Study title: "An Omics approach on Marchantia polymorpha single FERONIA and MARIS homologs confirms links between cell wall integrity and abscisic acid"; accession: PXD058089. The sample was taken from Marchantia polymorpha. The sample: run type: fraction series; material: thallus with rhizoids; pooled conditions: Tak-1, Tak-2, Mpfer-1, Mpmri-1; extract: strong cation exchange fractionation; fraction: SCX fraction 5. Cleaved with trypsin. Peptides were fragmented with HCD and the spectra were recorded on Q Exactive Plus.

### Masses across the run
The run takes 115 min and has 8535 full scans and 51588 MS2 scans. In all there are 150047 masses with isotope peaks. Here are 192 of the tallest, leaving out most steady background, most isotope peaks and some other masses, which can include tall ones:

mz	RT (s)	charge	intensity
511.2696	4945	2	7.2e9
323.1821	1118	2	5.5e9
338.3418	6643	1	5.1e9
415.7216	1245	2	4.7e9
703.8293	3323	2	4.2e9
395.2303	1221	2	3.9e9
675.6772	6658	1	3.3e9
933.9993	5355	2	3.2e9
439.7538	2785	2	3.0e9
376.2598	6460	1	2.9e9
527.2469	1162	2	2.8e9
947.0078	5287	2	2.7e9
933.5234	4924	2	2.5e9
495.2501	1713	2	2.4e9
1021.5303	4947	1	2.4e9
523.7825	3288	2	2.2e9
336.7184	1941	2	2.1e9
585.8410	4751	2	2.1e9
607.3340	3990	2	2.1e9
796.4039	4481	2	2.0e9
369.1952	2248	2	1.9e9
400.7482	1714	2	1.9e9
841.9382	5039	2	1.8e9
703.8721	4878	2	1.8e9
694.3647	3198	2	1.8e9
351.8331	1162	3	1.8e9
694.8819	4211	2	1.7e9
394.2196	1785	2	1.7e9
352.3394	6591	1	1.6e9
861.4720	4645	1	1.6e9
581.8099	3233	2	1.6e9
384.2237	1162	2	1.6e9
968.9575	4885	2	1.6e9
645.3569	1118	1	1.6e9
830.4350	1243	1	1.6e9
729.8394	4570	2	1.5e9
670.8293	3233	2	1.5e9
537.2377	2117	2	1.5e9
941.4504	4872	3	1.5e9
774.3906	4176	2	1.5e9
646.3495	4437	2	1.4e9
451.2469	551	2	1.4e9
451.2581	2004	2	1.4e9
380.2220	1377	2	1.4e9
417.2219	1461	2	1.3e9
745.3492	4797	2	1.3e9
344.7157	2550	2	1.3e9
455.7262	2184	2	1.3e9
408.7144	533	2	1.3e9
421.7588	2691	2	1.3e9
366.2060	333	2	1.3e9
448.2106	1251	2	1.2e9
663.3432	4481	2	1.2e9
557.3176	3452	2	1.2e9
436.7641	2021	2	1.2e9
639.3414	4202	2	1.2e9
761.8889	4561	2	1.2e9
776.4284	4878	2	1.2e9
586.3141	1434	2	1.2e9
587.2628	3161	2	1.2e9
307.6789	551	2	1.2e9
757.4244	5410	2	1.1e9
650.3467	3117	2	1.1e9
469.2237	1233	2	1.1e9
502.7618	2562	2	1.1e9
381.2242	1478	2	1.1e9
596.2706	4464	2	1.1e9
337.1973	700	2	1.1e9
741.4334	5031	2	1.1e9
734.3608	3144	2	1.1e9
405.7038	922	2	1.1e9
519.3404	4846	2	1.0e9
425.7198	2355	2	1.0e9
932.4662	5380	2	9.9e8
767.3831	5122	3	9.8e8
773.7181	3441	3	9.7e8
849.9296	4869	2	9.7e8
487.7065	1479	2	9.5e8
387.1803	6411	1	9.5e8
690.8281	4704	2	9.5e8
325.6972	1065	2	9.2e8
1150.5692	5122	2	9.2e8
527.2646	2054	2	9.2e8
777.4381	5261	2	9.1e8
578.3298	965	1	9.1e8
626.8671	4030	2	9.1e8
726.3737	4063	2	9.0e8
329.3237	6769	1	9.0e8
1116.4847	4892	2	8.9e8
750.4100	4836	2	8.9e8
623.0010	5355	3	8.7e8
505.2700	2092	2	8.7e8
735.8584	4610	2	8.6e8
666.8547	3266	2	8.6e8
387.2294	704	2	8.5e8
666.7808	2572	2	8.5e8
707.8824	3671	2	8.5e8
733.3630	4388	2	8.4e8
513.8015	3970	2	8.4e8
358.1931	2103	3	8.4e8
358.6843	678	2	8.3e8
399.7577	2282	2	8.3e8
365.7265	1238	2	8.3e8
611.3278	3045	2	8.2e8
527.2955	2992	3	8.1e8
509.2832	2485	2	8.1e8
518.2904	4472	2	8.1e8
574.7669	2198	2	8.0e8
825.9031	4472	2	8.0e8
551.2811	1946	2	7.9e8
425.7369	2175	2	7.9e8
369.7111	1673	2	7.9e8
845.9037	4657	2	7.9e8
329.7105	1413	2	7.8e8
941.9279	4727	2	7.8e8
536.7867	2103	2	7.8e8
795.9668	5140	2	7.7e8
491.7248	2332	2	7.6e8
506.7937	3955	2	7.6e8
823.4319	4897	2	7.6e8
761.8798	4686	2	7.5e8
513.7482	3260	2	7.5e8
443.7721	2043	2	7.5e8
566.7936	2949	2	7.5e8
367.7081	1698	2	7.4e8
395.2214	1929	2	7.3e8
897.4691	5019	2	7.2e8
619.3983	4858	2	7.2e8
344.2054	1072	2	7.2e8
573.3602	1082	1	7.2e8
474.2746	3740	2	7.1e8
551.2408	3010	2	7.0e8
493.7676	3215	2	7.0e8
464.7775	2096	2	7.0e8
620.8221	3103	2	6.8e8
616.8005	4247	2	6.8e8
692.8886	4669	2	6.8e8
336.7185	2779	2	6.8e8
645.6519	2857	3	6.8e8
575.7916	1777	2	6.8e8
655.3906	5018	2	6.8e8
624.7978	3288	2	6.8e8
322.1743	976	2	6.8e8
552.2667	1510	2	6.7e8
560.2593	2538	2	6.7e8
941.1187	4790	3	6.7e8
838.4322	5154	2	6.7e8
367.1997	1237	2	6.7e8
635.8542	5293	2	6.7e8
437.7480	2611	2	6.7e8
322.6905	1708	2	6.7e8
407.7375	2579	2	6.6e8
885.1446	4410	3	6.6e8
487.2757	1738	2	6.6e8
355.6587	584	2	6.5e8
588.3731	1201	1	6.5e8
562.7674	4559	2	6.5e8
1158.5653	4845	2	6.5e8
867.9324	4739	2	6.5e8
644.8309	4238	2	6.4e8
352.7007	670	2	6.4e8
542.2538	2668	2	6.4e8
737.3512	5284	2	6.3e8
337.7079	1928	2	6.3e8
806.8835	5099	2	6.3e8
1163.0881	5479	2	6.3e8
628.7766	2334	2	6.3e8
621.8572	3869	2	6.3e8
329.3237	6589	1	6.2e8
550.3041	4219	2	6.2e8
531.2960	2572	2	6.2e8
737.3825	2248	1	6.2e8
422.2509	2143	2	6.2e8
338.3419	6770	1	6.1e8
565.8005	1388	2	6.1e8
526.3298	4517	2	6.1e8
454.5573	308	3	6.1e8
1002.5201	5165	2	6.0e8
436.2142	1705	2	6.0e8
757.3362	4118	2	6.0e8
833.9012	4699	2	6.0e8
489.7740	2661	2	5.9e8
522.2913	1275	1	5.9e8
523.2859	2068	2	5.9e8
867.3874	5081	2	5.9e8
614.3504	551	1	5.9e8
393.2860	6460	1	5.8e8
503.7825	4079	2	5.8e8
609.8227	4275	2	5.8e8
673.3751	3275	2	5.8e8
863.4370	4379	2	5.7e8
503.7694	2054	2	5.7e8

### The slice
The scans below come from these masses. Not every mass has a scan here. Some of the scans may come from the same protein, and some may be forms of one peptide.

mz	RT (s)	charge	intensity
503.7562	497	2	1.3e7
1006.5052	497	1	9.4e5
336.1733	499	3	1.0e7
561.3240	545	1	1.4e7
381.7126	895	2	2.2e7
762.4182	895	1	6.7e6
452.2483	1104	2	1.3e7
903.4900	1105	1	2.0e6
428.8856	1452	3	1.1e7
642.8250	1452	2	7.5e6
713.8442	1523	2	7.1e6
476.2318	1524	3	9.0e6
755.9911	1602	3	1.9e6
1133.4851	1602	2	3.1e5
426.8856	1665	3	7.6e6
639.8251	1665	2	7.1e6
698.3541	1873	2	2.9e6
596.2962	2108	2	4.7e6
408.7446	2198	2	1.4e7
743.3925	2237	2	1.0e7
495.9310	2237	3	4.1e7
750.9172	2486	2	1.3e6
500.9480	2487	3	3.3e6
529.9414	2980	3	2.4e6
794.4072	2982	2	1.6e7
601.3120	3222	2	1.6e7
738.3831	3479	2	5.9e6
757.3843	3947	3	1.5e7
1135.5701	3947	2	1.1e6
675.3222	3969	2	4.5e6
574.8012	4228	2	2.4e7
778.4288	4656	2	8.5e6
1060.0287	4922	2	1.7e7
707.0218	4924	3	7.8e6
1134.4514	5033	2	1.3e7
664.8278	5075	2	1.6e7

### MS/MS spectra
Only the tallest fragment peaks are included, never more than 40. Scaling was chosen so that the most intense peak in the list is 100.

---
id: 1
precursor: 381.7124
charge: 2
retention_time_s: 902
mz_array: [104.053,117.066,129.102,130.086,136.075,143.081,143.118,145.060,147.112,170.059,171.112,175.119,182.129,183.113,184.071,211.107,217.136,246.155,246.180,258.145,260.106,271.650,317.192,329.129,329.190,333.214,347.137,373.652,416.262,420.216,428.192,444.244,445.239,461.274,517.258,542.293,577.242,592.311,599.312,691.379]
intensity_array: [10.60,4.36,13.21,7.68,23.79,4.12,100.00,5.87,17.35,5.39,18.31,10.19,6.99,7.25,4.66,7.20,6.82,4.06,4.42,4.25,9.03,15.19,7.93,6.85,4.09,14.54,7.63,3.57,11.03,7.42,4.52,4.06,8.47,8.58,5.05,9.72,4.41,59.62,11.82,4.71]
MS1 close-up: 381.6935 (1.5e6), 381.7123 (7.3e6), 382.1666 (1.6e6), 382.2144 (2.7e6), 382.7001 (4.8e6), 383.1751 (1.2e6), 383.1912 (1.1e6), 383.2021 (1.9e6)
Putative peptide: AVMQSVK
Reliability: 0.99
Other candidates: none close
Annotation: 147.112 y1 +K, 246.180 y2 +V, 333.214 y3 +S, 461.274 y4 +Q, 592.311 y5 +M, 691.379 y6 +V, 171.112 b2 +AV, 129.102 y1-H2O, 130.086 y1-NH3, 444.244 y4-NH3, 143.118 a2, 260.106 int. MQ, 329.129 int. MQS-H2O, 347.137 int. MQS, 104.053 Imm-M

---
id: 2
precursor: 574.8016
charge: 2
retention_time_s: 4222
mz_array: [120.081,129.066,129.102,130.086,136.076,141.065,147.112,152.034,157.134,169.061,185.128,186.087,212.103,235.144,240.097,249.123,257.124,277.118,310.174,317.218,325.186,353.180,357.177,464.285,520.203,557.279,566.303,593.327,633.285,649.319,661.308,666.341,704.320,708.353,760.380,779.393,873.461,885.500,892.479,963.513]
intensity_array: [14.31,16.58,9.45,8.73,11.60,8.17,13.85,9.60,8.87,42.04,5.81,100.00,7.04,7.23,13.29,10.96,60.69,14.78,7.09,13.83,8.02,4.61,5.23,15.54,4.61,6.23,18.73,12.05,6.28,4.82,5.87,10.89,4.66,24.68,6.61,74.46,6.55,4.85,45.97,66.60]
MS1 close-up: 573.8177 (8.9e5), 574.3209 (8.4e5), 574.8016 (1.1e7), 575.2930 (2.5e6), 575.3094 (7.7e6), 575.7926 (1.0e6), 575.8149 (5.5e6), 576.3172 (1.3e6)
Putative peptide: GQALADEFGIK
Reliability: 0.99
Other candidates: none close
Annotation: 147.112 y1 +K, 317.218 y3 +GI, 464.285 y4 +F, 593.327 y5 +E, 708.353 y6 +D, 779.393 y7 +A, 892.479 y8 +L, 963.513 y9 +A, 186.087 b2 +GQ, 257.124 b3 +A, 129.102 y1-H2O, 130.086 y1-NH3, 169.061 b2-NH3, 240.097 b3-NH3, 353.180 b4-NH3, 157.134 int. AL-CO, 185.128 int. AL, 249.123 int. EF-CO, 277.118 int. EF, 120.081 Imm-F

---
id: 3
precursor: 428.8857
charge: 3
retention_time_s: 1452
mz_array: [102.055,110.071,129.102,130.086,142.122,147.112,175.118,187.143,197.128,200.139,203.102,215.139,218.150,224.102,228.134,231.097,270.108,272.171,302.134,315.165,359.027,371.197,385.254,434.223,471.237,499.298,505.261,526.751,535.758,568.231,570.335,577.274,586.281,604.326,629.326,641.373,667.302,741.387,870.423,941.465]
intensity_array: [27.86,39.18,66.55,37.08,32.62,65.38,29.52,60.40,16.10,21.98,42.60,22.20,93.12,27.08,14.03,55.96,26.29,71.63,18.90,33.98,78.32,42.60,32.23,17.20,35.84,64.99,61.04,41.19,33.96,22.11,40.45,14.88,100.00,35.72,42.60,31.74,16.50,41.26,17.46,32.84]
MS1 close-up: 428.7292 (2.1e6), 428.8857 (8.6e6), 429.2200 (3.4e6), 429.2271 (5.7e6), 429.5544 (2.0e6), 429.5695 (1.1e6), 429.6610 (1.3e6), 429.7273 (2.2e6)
Putative peptide: ITEAEHVASEAK
Reliability: 0.99
Other candidates: none close
Annotation: 147.112 y1 +K, 218.150 y2 +A, 434.223 y4 +SE, 505.261 y5 +A, 604.326 y6 +V, 741.387 y7 +H, 371.197 y7 2+, 870.423 y8 +E, 941.465 y9 +A, 471.237 y9 2+, 535.758 y10 2+ +E, 586.281 y11 2+ +T, 215.139 b2 +IT, 129.102 y1-H2O, 130.086 y1-NH3, 200.139 y2-H2O, 526.751 y10-H2O 2+, 577.274 y11-H2O 2+, 197.128 b2-H2O, 187.143 a2, 203.102 int. TE-CO, 231.097 int. TE, 302.134 int. TEA, 102.055 Imm-E, 110.071 Imm-H

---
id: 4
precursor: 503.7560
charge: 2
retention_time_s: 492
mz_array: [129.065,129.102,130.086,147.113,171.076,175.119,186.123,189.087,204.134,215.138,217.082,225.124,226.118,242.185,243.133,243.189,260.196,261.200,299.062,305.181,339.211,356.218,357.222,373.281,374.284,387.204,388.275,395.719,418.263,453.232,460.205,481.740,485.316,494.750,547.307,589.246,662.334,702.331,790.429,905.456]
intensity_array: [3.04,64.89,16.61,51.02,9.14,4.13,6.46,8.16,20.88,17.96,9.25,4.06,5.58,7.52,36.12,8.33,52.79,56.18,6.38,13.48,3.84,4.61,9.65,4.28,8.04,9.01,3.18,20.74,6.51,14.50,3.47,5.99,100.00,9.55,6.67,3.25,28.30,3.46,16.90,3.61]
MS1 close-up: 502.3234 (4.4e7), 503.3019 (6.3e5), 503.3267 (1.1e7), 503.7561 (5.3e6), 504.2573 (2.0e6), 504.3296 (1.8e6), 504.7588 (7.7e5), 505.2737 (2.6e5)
Putative peptide: TDKDELTGK
Reliability: 0.99
Other candidates: none close
Annotation: 147.113 y1 +K, 204.134 y2 +G, 305.181 y3 +T, 418.263 y4 +L, 547.307 y5 +E, 662.334 y6 +D, 790.429 y7 +K, 395.719 y7 2+, 905.456 y8 +D, 453.232 y8 2+, 217.082 b2 +TD, 460.205 b4 +KD, 589.246 b5 +E, 702.331 b6 +L, 129.102 y1-H2O, 130.086 y1-NH3, 186.123 y2-H2O, 387.204 y7-NH3 2+, 189.087 a2, 494.750 parent-H2O 2+

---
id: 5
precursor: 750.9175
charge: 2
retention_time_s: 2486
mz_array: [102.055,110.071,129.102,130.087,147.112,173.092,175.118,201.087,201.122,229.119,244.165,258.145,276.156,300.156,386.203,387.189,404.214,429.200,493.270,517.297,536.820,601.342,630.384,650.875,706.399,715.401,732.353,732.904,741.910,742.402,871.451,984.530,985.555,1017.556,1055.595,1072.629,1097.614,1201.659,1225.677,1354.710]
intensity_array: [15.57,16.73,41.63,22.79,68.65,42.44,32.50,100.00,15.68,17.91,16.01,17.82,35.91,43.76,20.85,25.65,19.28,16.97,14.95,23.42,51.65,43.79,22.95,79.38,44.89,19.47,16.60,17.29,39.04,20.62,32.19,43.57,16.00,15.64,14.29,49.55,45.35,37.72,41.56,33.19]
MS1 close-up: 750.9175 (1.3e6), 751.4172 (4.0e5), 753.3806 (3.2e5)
Putative peptide: ISLLDENKALQEK
Reliability: 0.85
Other candidates: none close
Annotation: 147.112 y1 +K, 276.156 y2 +E, 404.214 y3 +Q, 517.297 y4 +L, 201.122 b2 +IS, 984.530 b9, 1097.614 b10 +L, 1225.677 b11 +Q, 1354.710 b12 +E, 129.102 y1-H2O, 130.087 y1-NH3, 258.145 y2-H2O, 386.203 y3-H2O, 387.189 y3-NH3, 741.910 parent-H2O 2+, 742.402 parent-NH3 2+, 102.055 Imm-E

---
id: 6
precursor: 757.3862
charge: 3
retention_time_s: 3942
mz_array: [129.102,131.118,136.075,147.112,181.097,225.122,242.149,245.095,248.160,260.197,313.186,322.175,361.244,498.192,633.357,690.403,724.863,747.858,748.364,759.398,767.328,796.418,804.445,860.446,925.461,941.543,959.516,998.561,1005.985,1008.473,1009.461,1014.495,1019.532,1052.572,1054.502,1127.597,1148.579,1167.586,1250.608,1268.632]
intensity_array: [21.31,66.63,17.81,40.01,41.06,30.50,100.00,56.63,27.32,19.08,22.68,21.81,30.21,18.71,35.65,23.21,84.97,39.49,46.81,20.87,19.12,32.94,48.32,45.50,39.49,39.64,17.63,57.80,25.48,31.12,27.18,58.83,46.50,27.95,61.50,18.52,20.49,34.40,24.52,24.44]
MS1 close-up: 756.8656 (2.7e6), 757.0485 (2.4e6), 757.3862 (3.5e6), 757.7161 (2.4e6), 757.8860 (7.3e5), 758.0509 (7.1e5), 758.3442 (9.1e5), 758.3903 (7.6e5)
Putative peptide: LQAAVDHSADLESQNSELTLK with an M+1 precursor
Reliability: 0.99
Other candidates: none close
Annotation: 147.112 y1 +K, 260.197 y2 +L, 361.244 y3 +T, 690.403 y6 +SEL, 804.445 y7 +N, 1019.532 y9 +SQ, 1148.579 y10 +E, 1014.495 y19 2+, 242.149 b2 +LQ, 313.186 b3 +A, 1008.473 b10, 1250.608 b12 +LE, 129.102 y1-H2O, 1005.985 y19-NH3 2+, 225.122 b2-NH3

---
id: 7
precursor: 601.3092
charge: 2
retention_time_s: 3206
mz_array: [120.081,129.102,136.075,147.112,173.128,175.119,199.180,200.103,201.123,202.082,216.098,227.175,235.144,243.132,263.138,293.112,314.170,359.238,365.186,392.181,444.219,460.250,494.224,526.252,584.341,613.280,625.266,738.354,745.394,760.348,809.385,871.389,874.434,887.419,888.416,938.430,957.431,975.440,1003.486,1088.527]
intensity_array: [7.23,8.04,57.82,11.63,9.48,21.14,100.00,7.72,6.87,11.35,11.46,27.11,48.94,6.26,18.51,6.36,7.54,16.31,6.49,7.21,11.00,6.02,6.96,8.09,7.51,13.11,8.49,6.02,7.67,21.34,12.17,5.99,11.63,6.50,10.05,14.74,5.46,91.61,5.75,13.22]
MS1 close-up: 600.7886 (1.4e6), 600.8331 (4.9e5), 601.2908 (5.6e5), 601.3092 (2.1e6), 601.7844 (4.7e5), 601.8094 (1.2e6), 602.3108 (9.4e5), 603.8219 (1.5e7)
Putative peptide: IISQFSSYEK
Reliability: 0.99
Other candidates: none close
Annotation: 147.112 y1 +K, 526.252 y4 +SYE, 613.280 y5 +S, 760.348 y6 +F, 888.416 y7 +Q, 975.440 y8 +S, 1088.527 y9 +I, 227.175 b2 +II, 129.102 y1-H2O, 871.389 y7-NH3, 957.431 y8-H2O, 745.394 b7-H2O, 199.180 a2, 173.128 int. IS-CO, 201.123 int. IS, 216.098 int. SQ, 293.112 int. YE, 120.081 Imm-F, 136.075 Imm-Y
Likely also present: VYEALMEAM(+15.99)K (2+, m/z 600.79): 263.138 b2, 365.186 y3, 392.181 b3, 494.224 y4, 625.266 y5, 738.354 y6, 809.385 y7, 938.430 y8

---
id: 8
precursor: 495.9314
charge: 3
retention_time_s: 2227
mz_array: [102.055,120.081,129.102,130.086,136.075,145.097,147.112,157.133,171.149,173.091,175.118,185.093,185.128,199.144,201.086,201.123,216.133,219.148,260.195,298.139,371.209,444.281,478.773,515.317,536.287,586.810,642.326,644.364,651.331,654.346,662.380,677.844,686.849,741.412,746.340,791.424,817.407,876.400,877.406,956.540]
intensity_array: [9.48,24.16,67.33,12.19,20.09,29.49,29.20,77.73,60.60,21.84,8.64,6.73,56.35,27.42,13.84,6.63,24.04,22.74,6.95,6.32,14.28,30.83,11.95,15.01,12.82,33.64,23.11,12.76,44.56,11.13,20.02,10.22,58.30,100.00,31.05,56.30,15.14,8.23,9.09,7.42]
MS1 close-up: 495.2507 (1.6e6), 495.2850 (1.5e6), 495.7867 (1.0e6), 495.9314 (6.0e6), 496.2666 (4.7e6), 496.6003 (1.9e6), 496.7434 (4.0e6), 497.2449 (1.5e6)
Putative peptide: LAETDSKPEAPSIK
Reliability: 0.99
Other candidates: none close
Annotation: 147.112 y1 +K, 260.195 y2 +I, 444.281 y4 +PS, 515.317 y5 +A, 644.364 y6 +E, 741.412 y7 +P, 371.209 y7 2+, 956.540 y9 +SK, 478.773 y9 2+, 536.287 y10 2+ +D, 586.810 y11 2+ +T, 651.331 y12 2+ +E, 686.849 y13 2+ +A, 185.128 b2 +LA, 129.102 y1-H2O, 130.086 y1-NH3, 642.326 y12-H2O 2+, 677.844 y13-H2O 2+, 157.133 a2, 173.091 int. AE-CO, 185.093 int. PS, 201.086 int. AE, 201.123 int. SI, 216.133 int. SK, 298.139 int. PEA, 102.055 Imm-E

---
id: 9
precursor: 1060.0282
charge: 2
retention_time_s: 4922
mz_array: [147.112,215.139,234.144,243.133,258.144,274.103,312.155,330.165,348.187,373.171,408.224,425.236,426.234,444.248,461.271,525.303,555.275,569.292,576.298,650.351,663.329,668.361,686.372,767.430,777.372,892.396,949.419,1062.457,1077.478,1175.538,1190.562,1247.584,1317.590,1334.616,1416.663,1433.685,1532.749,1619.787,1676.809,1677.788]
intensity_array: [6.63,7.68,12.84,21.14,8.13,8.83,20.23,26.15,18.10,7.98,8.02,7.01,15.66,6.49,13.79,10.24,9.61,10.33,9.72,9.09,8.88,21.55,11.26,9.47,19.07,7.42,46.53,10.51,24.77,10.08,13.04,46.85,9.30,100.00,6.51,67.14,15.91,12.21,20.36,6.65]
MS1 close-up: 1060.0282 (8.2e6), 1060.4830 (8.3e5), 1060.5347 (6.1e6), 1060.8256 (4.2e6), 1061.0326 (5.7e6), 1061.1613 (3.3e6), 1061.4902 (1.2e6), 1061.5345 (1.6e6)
Putative peptide: LESLGSVVSGLQGDNSDLNSK
Reliability: 0.99
Other candidates: none close
Annotation: 147.112 y1 +K, 234.144 y2 +S, 348.187 y3 +N, 461.271 y4 +L, 576.298 y5 +D, 663.329 y6 +S, 777.372 y7 +N, 892.396 y8 +D, 949.419 y9 +G, 1077.478 y10 +Q, 1190.562 y11 +L, 1247.584 y12 +G, 1334.616 y13 +S, 1433.685 y14 +V, 1532.749 y15 +V, 1619.787 y16 +S, 1676.809 y17 +G, 243.133 b2 +LE, 330.165 b3 +S, 686.372 b7, 444.248 y4-NH3, 1317.590 y13-NH3, 1416.663 y14-NH3, 312.155 b3-H2O, 425.236 b4-H2O, 569.292 b6-H2O, 668.361 b7-H2O, 767.430 b8-H2O, 215.139 a2, 258.144 int. SLG

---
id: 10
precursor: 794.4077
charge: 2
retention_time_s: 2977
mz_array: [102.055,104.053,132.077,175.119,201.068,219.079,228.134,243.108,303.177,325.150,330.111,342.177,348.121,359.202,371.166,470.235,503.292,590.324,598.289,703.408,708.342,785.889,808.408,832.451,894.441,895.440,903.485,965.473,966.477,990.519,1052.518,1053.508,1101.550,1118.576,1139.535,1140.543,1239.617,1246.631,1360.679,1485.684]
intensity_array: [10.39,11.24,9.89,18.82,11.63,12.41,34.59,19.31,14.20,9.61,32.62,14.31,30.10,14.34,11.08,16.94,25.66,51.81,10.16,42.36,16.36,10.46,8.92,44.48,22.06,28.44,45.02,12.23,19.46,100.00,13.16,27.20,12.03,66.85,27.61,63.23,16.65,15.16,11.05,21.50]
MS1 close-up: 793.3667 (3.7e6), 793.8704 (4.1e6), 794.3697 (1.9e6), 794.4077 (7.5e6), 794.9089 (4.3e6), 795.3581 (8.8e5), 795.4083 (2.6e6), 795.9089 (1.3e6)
Putative peptide: LNNQQSAELSSLQR
Reliability: 0.99
Other candidates: none close
Annotation: 175.119 y1 +R, 303.177 y2 +Q, 503.292 y4 +SL, 590.324 y5 +S, 703.408 y6 +L, 832.451 y7 +E, 903.485 y8 +A, 990.519 y9 +S, 1118.576 y10 +Q, 1246.631 y11 +Q, 1360.679 y12 +N, 228.134 b2 +LN, 342.177 b3 +N, 470.235 b4 +Q, 598.289 b5 +Q, 1101.550 y10-NH3, 325.150 b3-NH3, 785.889 parent-NH3 2+, 243.108 int. NQ, 371.166 int. NQQ, 102.055 Imm-E
Likely also present: MSEVSSASVNQSGFR (2+, m/z 793.37): 219.079 b2, 348.121 b3, 708.342 y6, 894.441 y8, 965.473 y9, 1139.535 y11

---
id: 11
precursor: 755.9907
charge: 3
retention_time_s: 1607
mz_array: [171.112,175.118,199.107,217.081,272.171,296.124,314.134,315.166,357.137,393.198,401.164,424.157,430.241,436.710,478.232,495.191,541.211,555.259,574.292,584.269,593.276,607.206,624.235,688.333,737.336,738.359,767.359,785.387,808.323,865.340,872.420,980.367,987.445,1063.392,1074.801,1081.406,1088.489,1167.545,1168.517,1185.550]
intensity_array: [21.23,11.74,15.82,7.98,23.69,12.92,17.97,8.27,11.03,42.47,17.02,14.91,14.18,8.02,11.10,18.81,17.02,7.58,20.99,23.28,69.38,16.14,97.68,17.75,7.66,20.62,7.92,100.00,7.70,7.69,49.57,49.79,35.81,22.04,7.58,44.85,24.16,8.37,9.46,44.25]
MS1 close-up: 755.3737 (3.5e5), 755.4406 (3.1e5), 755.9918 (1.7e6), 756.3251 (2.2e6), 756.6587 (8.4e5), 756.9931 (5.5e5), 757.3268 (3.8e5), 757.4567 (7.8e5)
Putative peptide: NGDHAEPSGDTPTDSPNGSGTPR
Reliability: 0.99
Other candidates: none close
Annotation: 175.118 y1 +R, 272.171 y2 +P, 430.241 y4 +GT, 574.292 y6 +GS, 688.333 y7 +N, 785.387 y8 +P, 393.198 y8 2+, 872.420 y9 +S, 436.710 y9 2+, 987.445 y10 +D, 1088.489 y11 +T, 1185.550 y12 +P, 593.276 y12 2+, 424.157 b4, 495.191 b5 +A, 624.235 b6 +E, 808.323 b8 +PS, 865.340 b9 +G, 980.367 b10 +D, 1081.406 b11 +T, 541.211 b11 2+, 1167.545 y12-H2O, 1168.517 y12-NH3, 584.269 y12-H2O 2+, 607.206 b6-NH3, 171.112 int. TP-CO, 199.107 int. TP, 217.081 int. DT, 296.124 int. EPS-H2O, 314.134 int. EPS, 357.137 int. PSGD, 401.164 int. PTDS

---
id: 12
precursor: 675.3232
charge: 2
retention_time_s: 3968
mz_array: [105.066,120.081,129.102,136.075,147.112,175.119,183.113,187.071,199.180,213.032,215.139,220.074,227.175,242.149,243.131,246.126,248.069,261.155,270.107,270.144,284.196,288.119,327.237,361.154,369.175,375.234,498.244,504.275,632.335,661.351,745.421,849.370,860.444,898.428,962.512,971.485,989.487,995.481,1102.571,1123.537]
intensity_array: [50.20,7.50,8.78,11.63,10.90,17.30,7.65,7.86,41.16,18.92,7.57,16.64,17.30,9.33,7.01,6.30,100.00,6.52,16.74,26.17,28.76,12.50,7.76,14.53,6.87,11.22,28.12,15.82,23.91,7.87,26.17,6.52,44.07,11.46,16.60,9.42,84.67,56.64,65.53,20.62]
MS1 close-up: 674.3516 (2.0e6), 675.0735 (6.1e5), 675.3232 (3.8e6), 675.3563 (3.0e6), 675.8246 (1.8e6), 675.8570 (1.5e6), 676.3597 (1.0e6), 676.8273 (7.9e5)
Putative peptide: SC(+57.02)IEDLQESIR
Reliability: 0.99
Other candidates: none close
Annotation: 175.119 y1 +R, 375.234 y3 +SI, 504.275 y4 +E, 632.335 y5 +Q, 745.421 y6 +L, 860.444 y7 +D, 989.487 y8 +E, 1102.571 y9 +I, 248.069 b2 +SC(+57.02), 361.154 b3 +I, 971.485 y8-H2O, 220.074 a2, 215.139 int. IE-CO, 242.149 int. LQ, 243.131 int. IE
Likely also present: LIGAPPGYVGYDK (2+, m/z 675.36): 147.112 y1, 227.175 b2, 284.196 b3, 898.428 y8, 995.481 y9, 1123.537 y11

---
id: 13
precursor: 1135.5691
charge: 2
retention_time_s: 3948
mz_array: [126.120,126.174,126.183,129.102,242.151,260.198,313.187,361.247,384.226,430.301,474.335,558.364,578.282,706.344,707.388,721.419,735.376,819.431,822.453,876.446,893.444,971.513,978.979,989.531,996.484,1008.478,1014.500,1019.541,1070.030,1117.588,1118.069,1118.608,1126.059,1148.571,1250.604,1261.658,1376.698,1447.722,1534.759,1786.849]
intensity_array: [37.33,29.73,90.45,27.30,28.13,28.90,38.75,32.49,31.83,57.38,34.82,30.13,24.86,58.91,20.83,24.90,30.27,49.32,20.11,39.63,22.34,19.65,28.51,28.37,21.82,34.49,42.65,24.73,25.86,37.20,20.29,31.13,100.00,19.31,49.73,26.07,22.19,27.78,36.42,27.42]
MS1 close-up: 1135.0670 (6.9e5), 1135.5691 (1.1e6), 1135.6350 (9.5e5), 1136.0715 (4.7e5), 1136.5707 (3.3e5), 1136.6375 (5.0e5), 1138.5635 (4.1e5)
Putative peptide: LQAAVDHSADLESQNSELTLK with an M+1 precursor
Reliability: 0.99
Other candidates: none close
Annotation: 260.198 y2 +LK, 361.247 y3 +T, 474.335 y4 +L, 1019.541 y9, 1148.571 y10 +E, 1261.658 y11 +L, 1376.698 y12 +D, 1447.722 y13 +A, 1534.759 y14 +S, 1786.849 y16 +DH, 978.979 y18 2+ +AV, 1014.500 y19 2+ +A, 242.151 b2 +LQ, 313.187 b3 +A, 384.226 b4 +A, 735.376 b7 +VDH, 893.444 b9 +SA, 1008.478 b10 +D, 1250.604 b12 +LE, 129.102 y1-H2O, 1070.030 y20-NH3 2+, 996.484 b19-H2O 2+, 707.388 a7, 1126.059 parent-H2O 2+

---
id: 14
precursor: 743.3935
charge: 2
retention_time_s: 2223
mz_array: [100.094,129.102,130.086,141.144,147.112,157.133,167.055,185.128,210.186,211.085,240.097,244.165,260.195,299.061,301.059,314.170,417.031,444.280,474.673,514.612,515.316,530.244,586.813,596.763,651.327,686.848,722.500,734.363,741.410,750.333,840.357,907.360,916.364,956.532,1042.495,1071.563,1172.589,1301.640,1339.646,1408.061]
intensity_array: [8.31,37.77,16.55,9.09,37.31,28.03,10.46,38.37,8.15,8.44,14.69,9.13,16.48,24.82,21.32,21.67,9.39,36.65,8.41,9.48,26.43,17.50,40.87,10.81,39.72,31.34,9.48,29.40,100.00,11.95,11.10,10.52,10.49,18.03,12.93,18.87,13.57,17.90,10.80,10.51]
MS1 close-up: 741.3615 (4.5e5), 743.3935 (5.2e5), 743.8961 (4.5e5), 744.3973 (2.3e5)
The same neutral mass as scan 8, in a different charge state and at about the same time. Shared peaks include scan 8's y2, y4, y5, y7, y9, y11 2+, y12 2+ and y13 2+.
Putative peptide: LAETDSKPEAPSIK
Reliability: 0.99
Other candidates: none close
Annotation: 147.112 y1 +K, 260.195 y2 +I, 444.280 y4 +PS, 515.316 y5 +A, 741.410 y7 +PE, 956.532 y9 +SK, 1071.563 y10 +D, 586.813 y11 2+ +T, 1301.640 y12 +E, 651.327 y12 2+, 686.848 y13 2+ +A, 185.128 b2 +LA, 314.170 b3 +E, 530.244 b5 +TD, 1042.495 b10, 129.102 y1-H2O, 130.086 y1-NH3, 157.133 a2

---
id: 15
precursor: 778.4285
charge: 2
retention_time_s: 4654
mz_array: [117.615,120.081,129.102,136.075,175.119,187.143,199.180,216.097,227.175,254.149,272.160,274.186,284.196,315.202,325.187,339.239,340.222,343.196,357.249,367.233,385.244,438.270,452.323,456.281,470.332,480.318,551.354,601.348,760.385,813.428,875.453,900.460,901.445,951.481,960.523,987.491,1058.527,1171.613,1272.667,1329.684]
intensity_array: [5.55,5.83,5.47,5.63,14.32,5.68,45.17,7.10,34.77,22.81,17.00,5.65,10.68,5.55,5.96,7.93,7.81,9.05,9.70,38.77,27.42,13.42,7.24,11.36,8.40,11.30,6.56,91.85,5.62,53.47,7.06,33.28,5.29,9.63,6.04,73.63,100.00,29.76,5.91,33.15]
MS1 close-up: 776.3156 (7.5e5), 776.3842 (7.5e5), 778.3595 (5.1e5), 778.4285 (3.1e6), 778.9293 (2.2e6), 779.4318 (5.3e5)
Putative peptide: ILGTIASSPDPVMVR
Reliability: 0.99
Other candidates: none close
Annotation: 175.119 y1 +R, 274.186 y2 +V, 601.348 y5 +PVM, 813.428 y7 +PD, 900.460 y8 +S, 987.491 y9 +S, 1058.527 y10 +A, 1171.613 y11 +I, 1272.667 y12 +T, 1329.684 y13 +G, 227.175 b2 +IL, 284.196 b3 +G, 385.244 b4 +T, 367.233 b4-H2O, 480.318 b5-H2O, 551.354 b6-H2O, 199.180 a2, 357.249 a4, 254.149 int. LGT-H2O, 272.160 int. LGT, 343.196 int. GTIA

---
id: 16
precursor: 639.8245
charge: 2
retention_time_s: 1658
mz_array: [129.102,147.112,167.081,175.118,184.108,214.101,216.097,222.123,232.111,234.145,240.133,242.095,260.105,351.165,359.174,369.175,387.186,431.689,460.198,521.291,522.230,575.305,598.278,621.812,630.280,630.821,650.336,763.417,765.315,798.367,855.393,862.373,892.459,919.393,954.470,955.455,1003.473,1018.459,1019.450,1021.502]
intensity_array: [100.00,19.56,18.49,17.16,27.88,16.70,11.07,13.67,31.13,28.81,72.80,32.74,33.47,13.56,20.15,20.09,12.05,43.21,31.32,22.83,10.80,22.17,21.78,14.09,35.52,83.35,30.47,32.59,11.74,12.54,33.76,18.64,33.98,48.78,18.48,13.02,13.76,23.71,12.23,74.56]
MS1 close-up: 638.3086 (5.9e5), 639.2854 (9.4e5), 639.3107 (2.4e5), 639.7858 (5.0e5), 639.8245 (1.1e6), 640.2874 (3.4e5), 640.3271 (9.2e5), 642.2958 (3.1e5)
Putative peptide: EKEELESSLSK
Reliability: 0.99
Other candidates: none close
Annotation: 147.112 y1 +K, 234.145 y2 +S, 521.291 y5 +SSL, 650.336 y6 +E, 763.417 y7 +L, 892.459 y8 +E, 1021.502 y9 +E, 575.305 y10 2+ +K, 387.186 b3 +EKE, 129.102 y1-H2O, 240.133 b2-H2O, 369.175 b3-H2O, 630.821 parent-H2O 2+
Likely also present: QMVGPDQEM(+15.99)AR (2+, m/z 639.28): 175.118 y1, 260.105 b2, 359.174 b3, 522.230 y4, 765.315 y6, 862.373 y7, 919.393 y8, 1018.459 y9

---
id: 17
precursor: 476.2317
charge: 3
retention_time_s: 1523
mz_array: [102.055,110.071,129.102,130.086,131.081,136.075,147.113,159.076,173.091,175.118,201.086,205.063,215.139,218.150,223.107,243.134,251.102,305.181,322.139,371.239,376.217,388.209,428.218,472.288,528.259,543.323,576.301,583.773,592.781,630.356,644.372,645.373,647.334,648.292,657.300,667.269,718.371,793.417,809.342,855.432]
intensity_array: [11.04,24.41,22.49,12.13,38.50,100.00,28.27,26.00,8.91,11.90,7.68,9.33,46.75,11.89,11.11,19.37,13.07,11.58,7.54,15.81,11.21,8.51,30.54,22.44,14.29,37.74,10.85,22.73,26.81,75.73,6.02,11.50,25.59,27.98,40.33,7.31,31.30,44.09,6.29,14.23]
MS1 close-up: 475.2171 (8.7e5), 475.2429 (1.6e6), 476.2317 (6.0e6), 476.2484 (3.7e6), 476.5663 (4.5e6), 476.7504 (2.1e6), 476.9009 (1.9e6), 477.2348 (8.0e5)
Putative peptide: IEEAEHAAAEASAK
Reliability: 0.99
Other candidates: none close
Annotation: 147.113 y1 +K, 218.150 y2 +A, 305.181 y3 +S, 376.217 y4 +A, 576.301 y6 +AE, 647.334 y7 +A, 718.371 y8 +A, 855.432 y9 +H, 428.218 y9 2+, 528.259 y11 2+ +AE, 592.781 y12 2+ +E, 657.300 y13 2+ +E, 243.134 b2 +IE, 129.102 y1-H2O, 130.086 y1-NH3, 583.773 y12-H2O 2+, 648.292 y13-H2O 2+, 215.139 a2, 131.081 int. AS-CO, 159.076 int. AS, 173.091 int. EA-CO, 201.086 int. EA, 102.055 Imm-E, 110.071 Imm-H

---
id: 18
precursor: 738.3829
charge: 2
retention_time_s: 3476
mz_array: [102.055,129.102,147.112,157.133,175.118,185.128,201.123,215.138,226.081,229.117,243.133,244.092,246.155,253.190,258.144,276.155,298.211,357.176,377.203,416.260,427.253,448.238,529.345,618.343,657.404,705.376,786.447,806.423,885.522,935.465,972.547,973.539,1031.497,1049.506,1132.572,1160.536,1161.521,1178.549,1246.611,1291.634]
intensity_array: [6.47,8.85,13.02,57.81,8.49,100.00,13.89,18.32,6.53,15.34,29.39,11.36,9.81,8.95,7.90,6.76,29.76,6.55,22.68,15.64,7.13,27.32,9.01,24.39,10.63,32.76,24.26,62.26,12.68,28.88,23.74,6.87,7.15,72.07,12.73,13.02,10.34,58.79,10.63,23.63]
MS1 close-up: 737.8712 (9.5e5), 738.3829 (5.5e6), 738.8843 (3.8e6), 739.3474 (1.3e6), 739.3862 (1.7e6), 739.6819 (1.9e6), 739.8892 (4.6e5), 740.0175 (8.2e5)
Putative peptide: ALLENETSGLATEK
Reliability: 0.99
Other candidates: none close
Annotation: 147.112 y1 +K, 276.155 y2 +E, 377.203 y3 +T, 448.238 y4 +A, 618.343 y6 +GL, 705.376 y7 +S, 806.423 y8 +T, 935.465 y9 +E, 1049.506 y10 +N, 1178.549 y11 +E, 1291.634 y12 +L, 185.128 b2 +AL, 298.211 b3 +L, 427.253 b4 +E, 129.102 y1-H2O, 258.144 y2-H2O, 1031.497 y10-H2O, 1160.536 y11-H2O, 1161.521 y11-NH3, 157.133 a2, 215.138 int. LE-CO, 226.081 int. EN-H2O, 243.133 int. LE, 244.092 int. EN, 357.176 int. LEN, 102.055 Imm-E
Likely also present: VENC(+57.02)SVEQLGIAR (2+, m/z 737.87): 175.118 y1, 229.117 b2, 246.155 y2, 416.260 y4, 529.345 y5, 657.404 y6, 786.447 y7, 972.547 y9, 1132.572 y10, 1246.611 y11

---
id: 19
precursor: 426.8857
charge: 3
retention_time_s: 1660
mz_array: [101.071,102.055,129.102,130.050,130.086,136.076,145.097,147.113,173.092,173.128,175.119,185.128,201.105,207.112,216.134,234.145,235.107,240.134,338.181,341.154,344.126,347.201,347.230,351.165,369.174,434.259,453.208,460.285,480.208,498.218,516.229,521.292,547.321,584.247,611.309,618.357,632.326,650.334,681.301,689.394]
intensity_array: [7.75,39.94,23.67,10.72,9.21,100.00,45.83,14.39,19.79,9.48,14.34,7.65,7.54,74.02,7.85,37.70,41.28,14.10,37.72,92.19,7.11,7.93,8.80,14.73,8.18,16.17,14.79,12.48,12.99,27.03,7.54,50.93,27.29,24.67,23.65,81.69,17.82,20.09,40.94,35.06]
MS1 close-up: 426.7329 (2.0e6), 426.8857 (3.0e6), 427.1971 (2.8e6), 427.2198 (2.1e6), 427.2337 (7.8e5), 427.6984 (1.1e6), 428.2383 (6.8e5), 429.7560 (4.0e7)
The same neutral mass as scan 16, at another charge and at about the same time. The peaks in common include scan 16's y1, y2, y5 and y6.
Putative peptide: EKEELESSLSK
Reliability: 0.99
Other candidates: none close
Annotation: 147.113 y1 +K, 234.145 y2 +S, 347.230 y3 +L, 434.259 y4 +S, 521.292 y5 +S, 650.334 y6 +E, 516.229 b4, 129.102 y1-H2O, 130.086 y1-NH3, 216.134 y2-H2O, 632.326 y6-H2O, 240.134 b2-H2O, 369.174 b3-H2O, 498.218 b4-H2O, 611.309 b5-H2O, 102.055 a1

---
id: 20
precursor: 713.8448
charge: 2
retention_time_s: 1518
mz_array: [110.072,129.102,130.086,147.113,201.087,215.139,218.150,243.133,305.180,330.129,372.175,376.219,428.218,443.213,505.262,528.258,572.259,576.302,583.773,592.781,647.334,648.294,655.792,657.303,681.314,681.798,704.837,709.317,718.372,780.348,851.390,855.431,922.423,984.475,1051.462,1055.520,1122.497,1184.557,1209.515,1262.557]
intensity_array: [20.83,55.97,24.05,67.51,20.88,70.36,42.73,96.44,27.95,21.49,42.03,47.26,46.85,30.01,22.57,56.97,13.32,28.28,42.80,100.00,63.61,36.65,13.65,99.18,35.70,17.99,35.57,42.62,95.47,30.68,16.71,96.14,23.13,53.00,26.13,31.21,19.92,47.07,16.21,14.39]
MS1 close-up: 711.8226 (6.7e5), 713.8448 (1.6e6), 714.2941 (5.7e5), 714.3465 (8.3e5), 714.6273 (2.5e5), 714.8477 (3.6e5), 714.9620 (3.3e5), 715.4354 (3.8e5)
The same neutral mass as scan 17, in a different charge state and at about the same time. The peaks in common include that scan's y6, y7, y8, y9, y9 2+, y11 2+, y12 2+ and y13 2+.
Putative peptide: IEEAEHAAAEASAK
Reliability: 0.99
Other candidates: none close
Annotation: 147.113 y1 +K, 218.150 y2 +A, 305.180 y3 +S, 376.219 y4 +A, 505.262 y5 +E, 576.302 y6 +A, 647.334 y7 +A, 718.372 y8 +A, 855.431 y9 +H, 428.218 y9 2+, 984.475 y10 +E, 1055.520 y11 +A, 528.258 y11 2+, 1184.557 y12 +E, 592.781 y12 2+, 657.303 y13 2+ +E, 243.133 b2 +IE, 372.175 b3 +E, 443.213 b4 +A, 572.259 b5 +E, 709.317 b6 +H, 780.348 b7 +A, 851.390 b8 +A, 922.423 b9 +A, 1051.462 b10 +E, 1122.497 b11 +A, 129.102 y1-H2O, 130.086 y1-NH3, 583.773 y12-H2O 2+, 648.294 y13-H2O 2+, 1262.557 b13-H2O, 215.139 a2, 704.837 parent-H2O 2+, 201.087 int. EA, 330.129 int. EEA, 110.072 Imm-H

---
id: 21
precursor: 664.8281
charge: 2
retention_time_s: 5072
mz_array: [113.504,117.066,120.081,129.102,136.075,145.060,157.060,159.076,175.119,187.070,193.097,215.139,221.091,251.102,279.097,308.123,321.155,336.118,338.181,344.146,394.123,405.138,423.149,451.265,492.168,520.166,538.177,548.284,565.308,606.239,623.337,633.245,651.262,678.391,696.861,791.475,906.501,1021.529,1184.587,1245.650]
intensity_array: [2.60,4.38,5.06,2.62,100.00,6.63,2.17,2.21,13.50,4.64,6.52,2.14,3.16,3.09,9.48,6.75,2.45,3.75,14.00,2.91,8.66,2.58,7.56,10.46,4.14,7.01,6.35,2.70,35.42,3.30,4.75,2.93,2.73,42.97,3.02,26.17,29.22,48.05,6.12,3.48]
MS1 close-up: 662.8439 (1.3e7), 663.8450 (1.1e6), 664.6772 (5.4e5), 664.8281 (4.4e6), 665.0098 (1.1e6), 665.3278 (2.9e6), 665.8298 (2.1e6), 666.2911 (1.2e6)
Putative peptide: SGYDDLLNLYR
Reliability: 0.99
Other candidates: none close
Annotation: 175.119 y1 +R, 338.181 y2 +Y, 451.265 y3 +L, 565.308 y4 +N, 678.391 y5 +L, 791.475 y6 +L, 906.501 y7 +D, 1021.529 y8 +D, 1184.587 y9 +Y, 145.060 b2 +SG, 308.123 b3 +Y, 423.149 b4 +D, 538.177 b5 +D, 651.262 b6 +L, 321.155 y2-NH3, 548.284 y4-NH3, 405.138 b4-H2O, 520.166 b5-H2O, 633.245 b6-H2O, 117.066 a2, 193.097 int. GY-CO, 221.091 int. GY, 251.102 int. YD-CO, 279.097 int. YD, 336.118 int. GYD, 344.146 int. DDL, 394.123 int. YDD, 136.075 Imm-Y

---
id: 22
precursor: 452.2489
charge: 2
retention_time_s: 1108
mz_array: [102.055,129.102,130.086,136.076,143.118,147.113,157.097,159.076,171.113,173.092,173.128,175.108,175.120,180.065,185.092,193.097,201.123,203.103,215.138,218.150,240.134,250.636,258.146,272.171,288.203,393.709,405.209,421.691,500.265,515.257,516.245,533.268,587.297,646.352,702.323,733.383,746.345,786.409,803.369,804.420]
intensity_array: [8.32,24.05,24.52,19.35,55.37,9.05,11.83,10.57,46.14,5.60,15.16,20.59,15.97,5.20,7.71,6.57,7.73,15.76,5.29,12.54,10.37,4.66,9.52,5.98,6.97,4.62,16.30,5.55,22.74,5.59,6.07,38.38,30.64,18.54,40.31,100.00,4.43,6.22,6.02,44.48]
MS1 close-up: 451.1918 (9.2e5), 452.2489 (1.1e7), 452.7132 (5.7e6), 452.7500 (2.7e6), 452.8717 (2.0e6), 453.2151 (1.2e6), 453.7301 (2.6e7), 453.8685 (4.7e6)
Putative peptide: VASLQTER
Reliability: 0.99
Other candidates: none close
Annotation: 175.120 y1 +R, 405.209 y3 +TE, 533.268 y4 +Q, 646.352 y5 +L, 733.383 y6 +S, 804.420 y7 +A, 171.113 b2 +VA, 258.146 b3 +S, 515.257 y4-H2O, 516.245 y4-NH3, 786.409 y7-H2O, 393.709 y7-H2O 2+, 240.134 b3-H2O, 143.118 a2, 159.076 int. AS, 173.128 int. SL-CO, 201.123 int. SL, 102.055 Imm-E

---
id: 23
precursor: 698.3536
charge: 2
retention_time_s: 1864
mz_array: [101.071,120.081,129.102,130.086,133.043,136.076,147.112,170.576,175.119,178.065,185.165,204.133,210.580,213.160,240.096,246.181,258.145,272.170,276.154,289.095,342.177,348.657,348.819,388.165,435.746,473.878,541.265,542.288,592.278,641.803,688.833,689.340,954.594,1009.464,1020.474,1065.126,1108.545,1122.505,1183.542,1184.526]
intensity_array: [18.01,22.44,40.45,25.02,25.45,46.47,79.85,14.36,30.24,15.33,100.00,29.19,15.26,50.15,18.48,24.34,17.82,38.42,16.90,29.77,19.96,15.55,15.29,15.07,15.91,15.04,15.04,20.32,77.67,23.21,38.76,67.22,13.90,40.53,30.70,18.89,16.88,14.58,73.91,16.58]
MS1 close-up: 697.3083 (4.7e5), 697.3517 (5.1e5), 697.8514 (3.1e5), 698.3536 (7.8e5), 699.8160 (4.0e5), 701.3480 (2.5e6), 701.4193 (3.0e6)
Putative peptide: unknown

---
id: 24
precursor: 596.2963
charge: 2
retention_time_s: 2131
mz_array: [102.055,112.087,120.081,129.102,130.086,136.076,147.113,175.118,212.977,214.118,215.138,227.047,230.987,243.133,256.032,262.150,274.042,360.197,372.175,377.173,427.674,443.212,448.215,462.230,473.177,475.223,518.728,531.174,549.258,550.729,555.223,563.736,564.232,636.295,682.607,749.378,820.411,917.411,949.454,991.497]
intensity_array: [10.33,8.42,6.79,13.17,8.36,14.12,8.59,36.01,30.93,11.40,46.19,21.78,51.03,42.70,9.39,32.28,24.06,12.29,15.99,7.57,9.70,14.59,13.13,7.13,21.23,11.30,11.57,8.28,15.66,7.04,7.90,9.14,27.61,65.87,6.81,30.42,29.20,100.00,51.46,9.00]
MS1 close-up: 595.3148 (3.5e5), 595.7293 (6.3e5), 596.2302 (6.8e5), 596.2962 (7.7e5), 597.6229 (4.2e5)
Putative peptide: LEEALSSASER
Reliability: 0.99
Other candidates: none close
Annotation: 175.118 y1 +R, 462.230 y4 +ASE, 549.258 y5 +S, 636.295 y6 +S, 749.378 y7 +L, 820.411 y8 +A, 949.454 y9 +E, 243.133 b2 +LE, 372.175 b3 +E, 443.212 b4 +A, 215.138 a2, 102.055 Imm-E, 112.087 Imm-R-NH3

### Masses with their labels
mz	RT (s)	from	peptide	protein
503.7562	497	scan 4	TDKDELTGK	Uncharacterized protein (A0A176VVL7)
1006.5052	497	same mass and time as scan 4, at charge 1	TDKDELTGK	Uncharacterized protein (A0A176VVL7)
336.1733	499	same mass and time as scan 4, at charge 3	TDKDELTGK	Uncharacterized protein (A0A176VVL7)
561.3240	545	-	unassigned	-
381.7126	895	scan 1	AVMQSVK	Aminopeptidase (A0A2R6XGU4)
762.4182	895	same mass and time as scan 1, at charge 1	AVMQSVK	Aminopeptidase (A0A2R6XGU4)
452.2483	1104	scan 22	VASLQTER	Uncharacterized protein (A0A176VVL7)
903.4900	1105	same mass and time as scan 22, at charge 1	VASLQTER	Uncharacterized protein (A0A176VVL7)
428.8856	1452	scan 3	ITEAEHVASEAK	Uncharacterized protein (A0A176VVL7)
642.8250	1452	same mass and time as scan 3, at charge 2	ITEAEHVASEAK	Uncharacterized protein (A0A176VVL7)
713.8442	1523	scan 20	IEEAEHAAAEASAK	Uncharacterized protein (A0A176VVL7)
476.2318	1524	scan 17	IEEAEHAAAEASAK	Uncharacterized protein (A0A176VVL7)
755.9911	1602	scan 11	NGDHAEPSGDTPTDSPNGSGTPR	Uncharacterized protein (A0A176VVL7)
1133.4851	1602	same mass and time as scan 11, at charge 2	NGDHAEPSGDTPTDSPNGSGTPR	Uncharacterized protein (A0A176VVL7)
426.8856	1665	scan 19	EKEELESSLSK	Uncharacterized protein (A0A176VVL7)
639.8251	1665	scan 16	EKEELESSLSK	Uncharacterized protein (A0A176VVL7)
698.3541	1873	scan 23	unassigned	-
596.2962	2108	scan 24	LEEALSSASER	Uncharacterized protein (A0A176VVL7)
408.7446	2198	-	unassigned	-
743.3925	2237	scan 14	LAETDSKPEAPSIK	Uncharacterized protein (A0A176VSB4)
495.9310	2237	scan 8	LAETDSKPEAPSIK	Uncharacterized protein (A0A176VSB4)
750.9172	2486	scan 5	ISLLDENKALQEK	Uncharacterized protein (A0A176VVL7)
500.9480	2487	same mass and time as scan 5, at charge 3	ISLLDENKALQEK	Uncharacterized protein (A0A176VVL7)
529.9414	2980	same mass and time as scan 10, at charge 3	LNNQQSAELSSLQR	Uncharacterized protein (A0A176VVL7)
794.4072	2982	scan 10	LNNQQSAELSSLQR	Uncharacterized protein (A0A176VVL7)
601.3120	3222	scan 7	IISQFSSYEK	Aminopeptidase (A0A2R6XGU4)
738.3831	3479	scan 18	ALLENETSGLATEK	Uncharacterized protein (A0A176VVL7)
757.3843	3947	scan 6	LQAAVDHSADLESQNSELTLK with an M+1 precursor	Uncharacterized protein (A0A176VVL7)
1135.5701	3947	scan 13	LQAAVDHSADLESQNSELTLK with an M+1 precursor	Uncharacterized protein (A0A176VVL7)
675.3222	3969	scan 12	SC(+57.02)IEDLQESIR	Uncharacterized protein (A0A176VVL7)
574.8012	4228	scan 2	GQALADEFGIK	Uncharacterized protein (A0A176VSB4)
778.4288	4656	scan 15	ILGTIASSPDPVMVR	Aminopeptidase (A0A2R6XGU4)
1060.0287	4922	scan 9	LESLGSVVSGLQGDNSDLNSK	Uncharacterized protein (A0A176VVL7)
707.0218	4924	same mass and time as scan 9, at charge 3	LESLGSVVSGLQGDNSDLNSK	Uncharacterized protein (A0A176VVL7)
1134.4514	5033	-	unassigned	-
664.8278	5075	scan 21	SGYDDLLNLYR	Aminopeptidase (A0A2R6XGU4)

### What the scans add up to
- Scans 1, 7, 15 and 21: 4 peptides of Aminopeptidase (MARPO_0015s0138, A0A2R6XGU4). These scans cover residues 756-762, 767-777, 788-802 and 861-870 of its 925 residues.
- Scans 2, 8 and 14: 2 peptides of Uncharacterized protein (AXG93_2997s1090, A0A176VSB4). These scans cover residues 144-154 and 181-194 of its 213 residues.
- Scans 3, 4, 5, 6, 9, 10, 11, 12, 13, 16, 17, 18, 19, 20, 22 and 24: 13 peptides of Uncharacterized protein (AXG93_4242s1160, A0A176VVL7). These scans cover residues 225-247, 334-342, 373-385, 394-407, 526-539, 602-612, 638-649, 788-801, 852-872, 971-978, 988-998, 1013-1033 and 1095-1105 of its 1234 residues.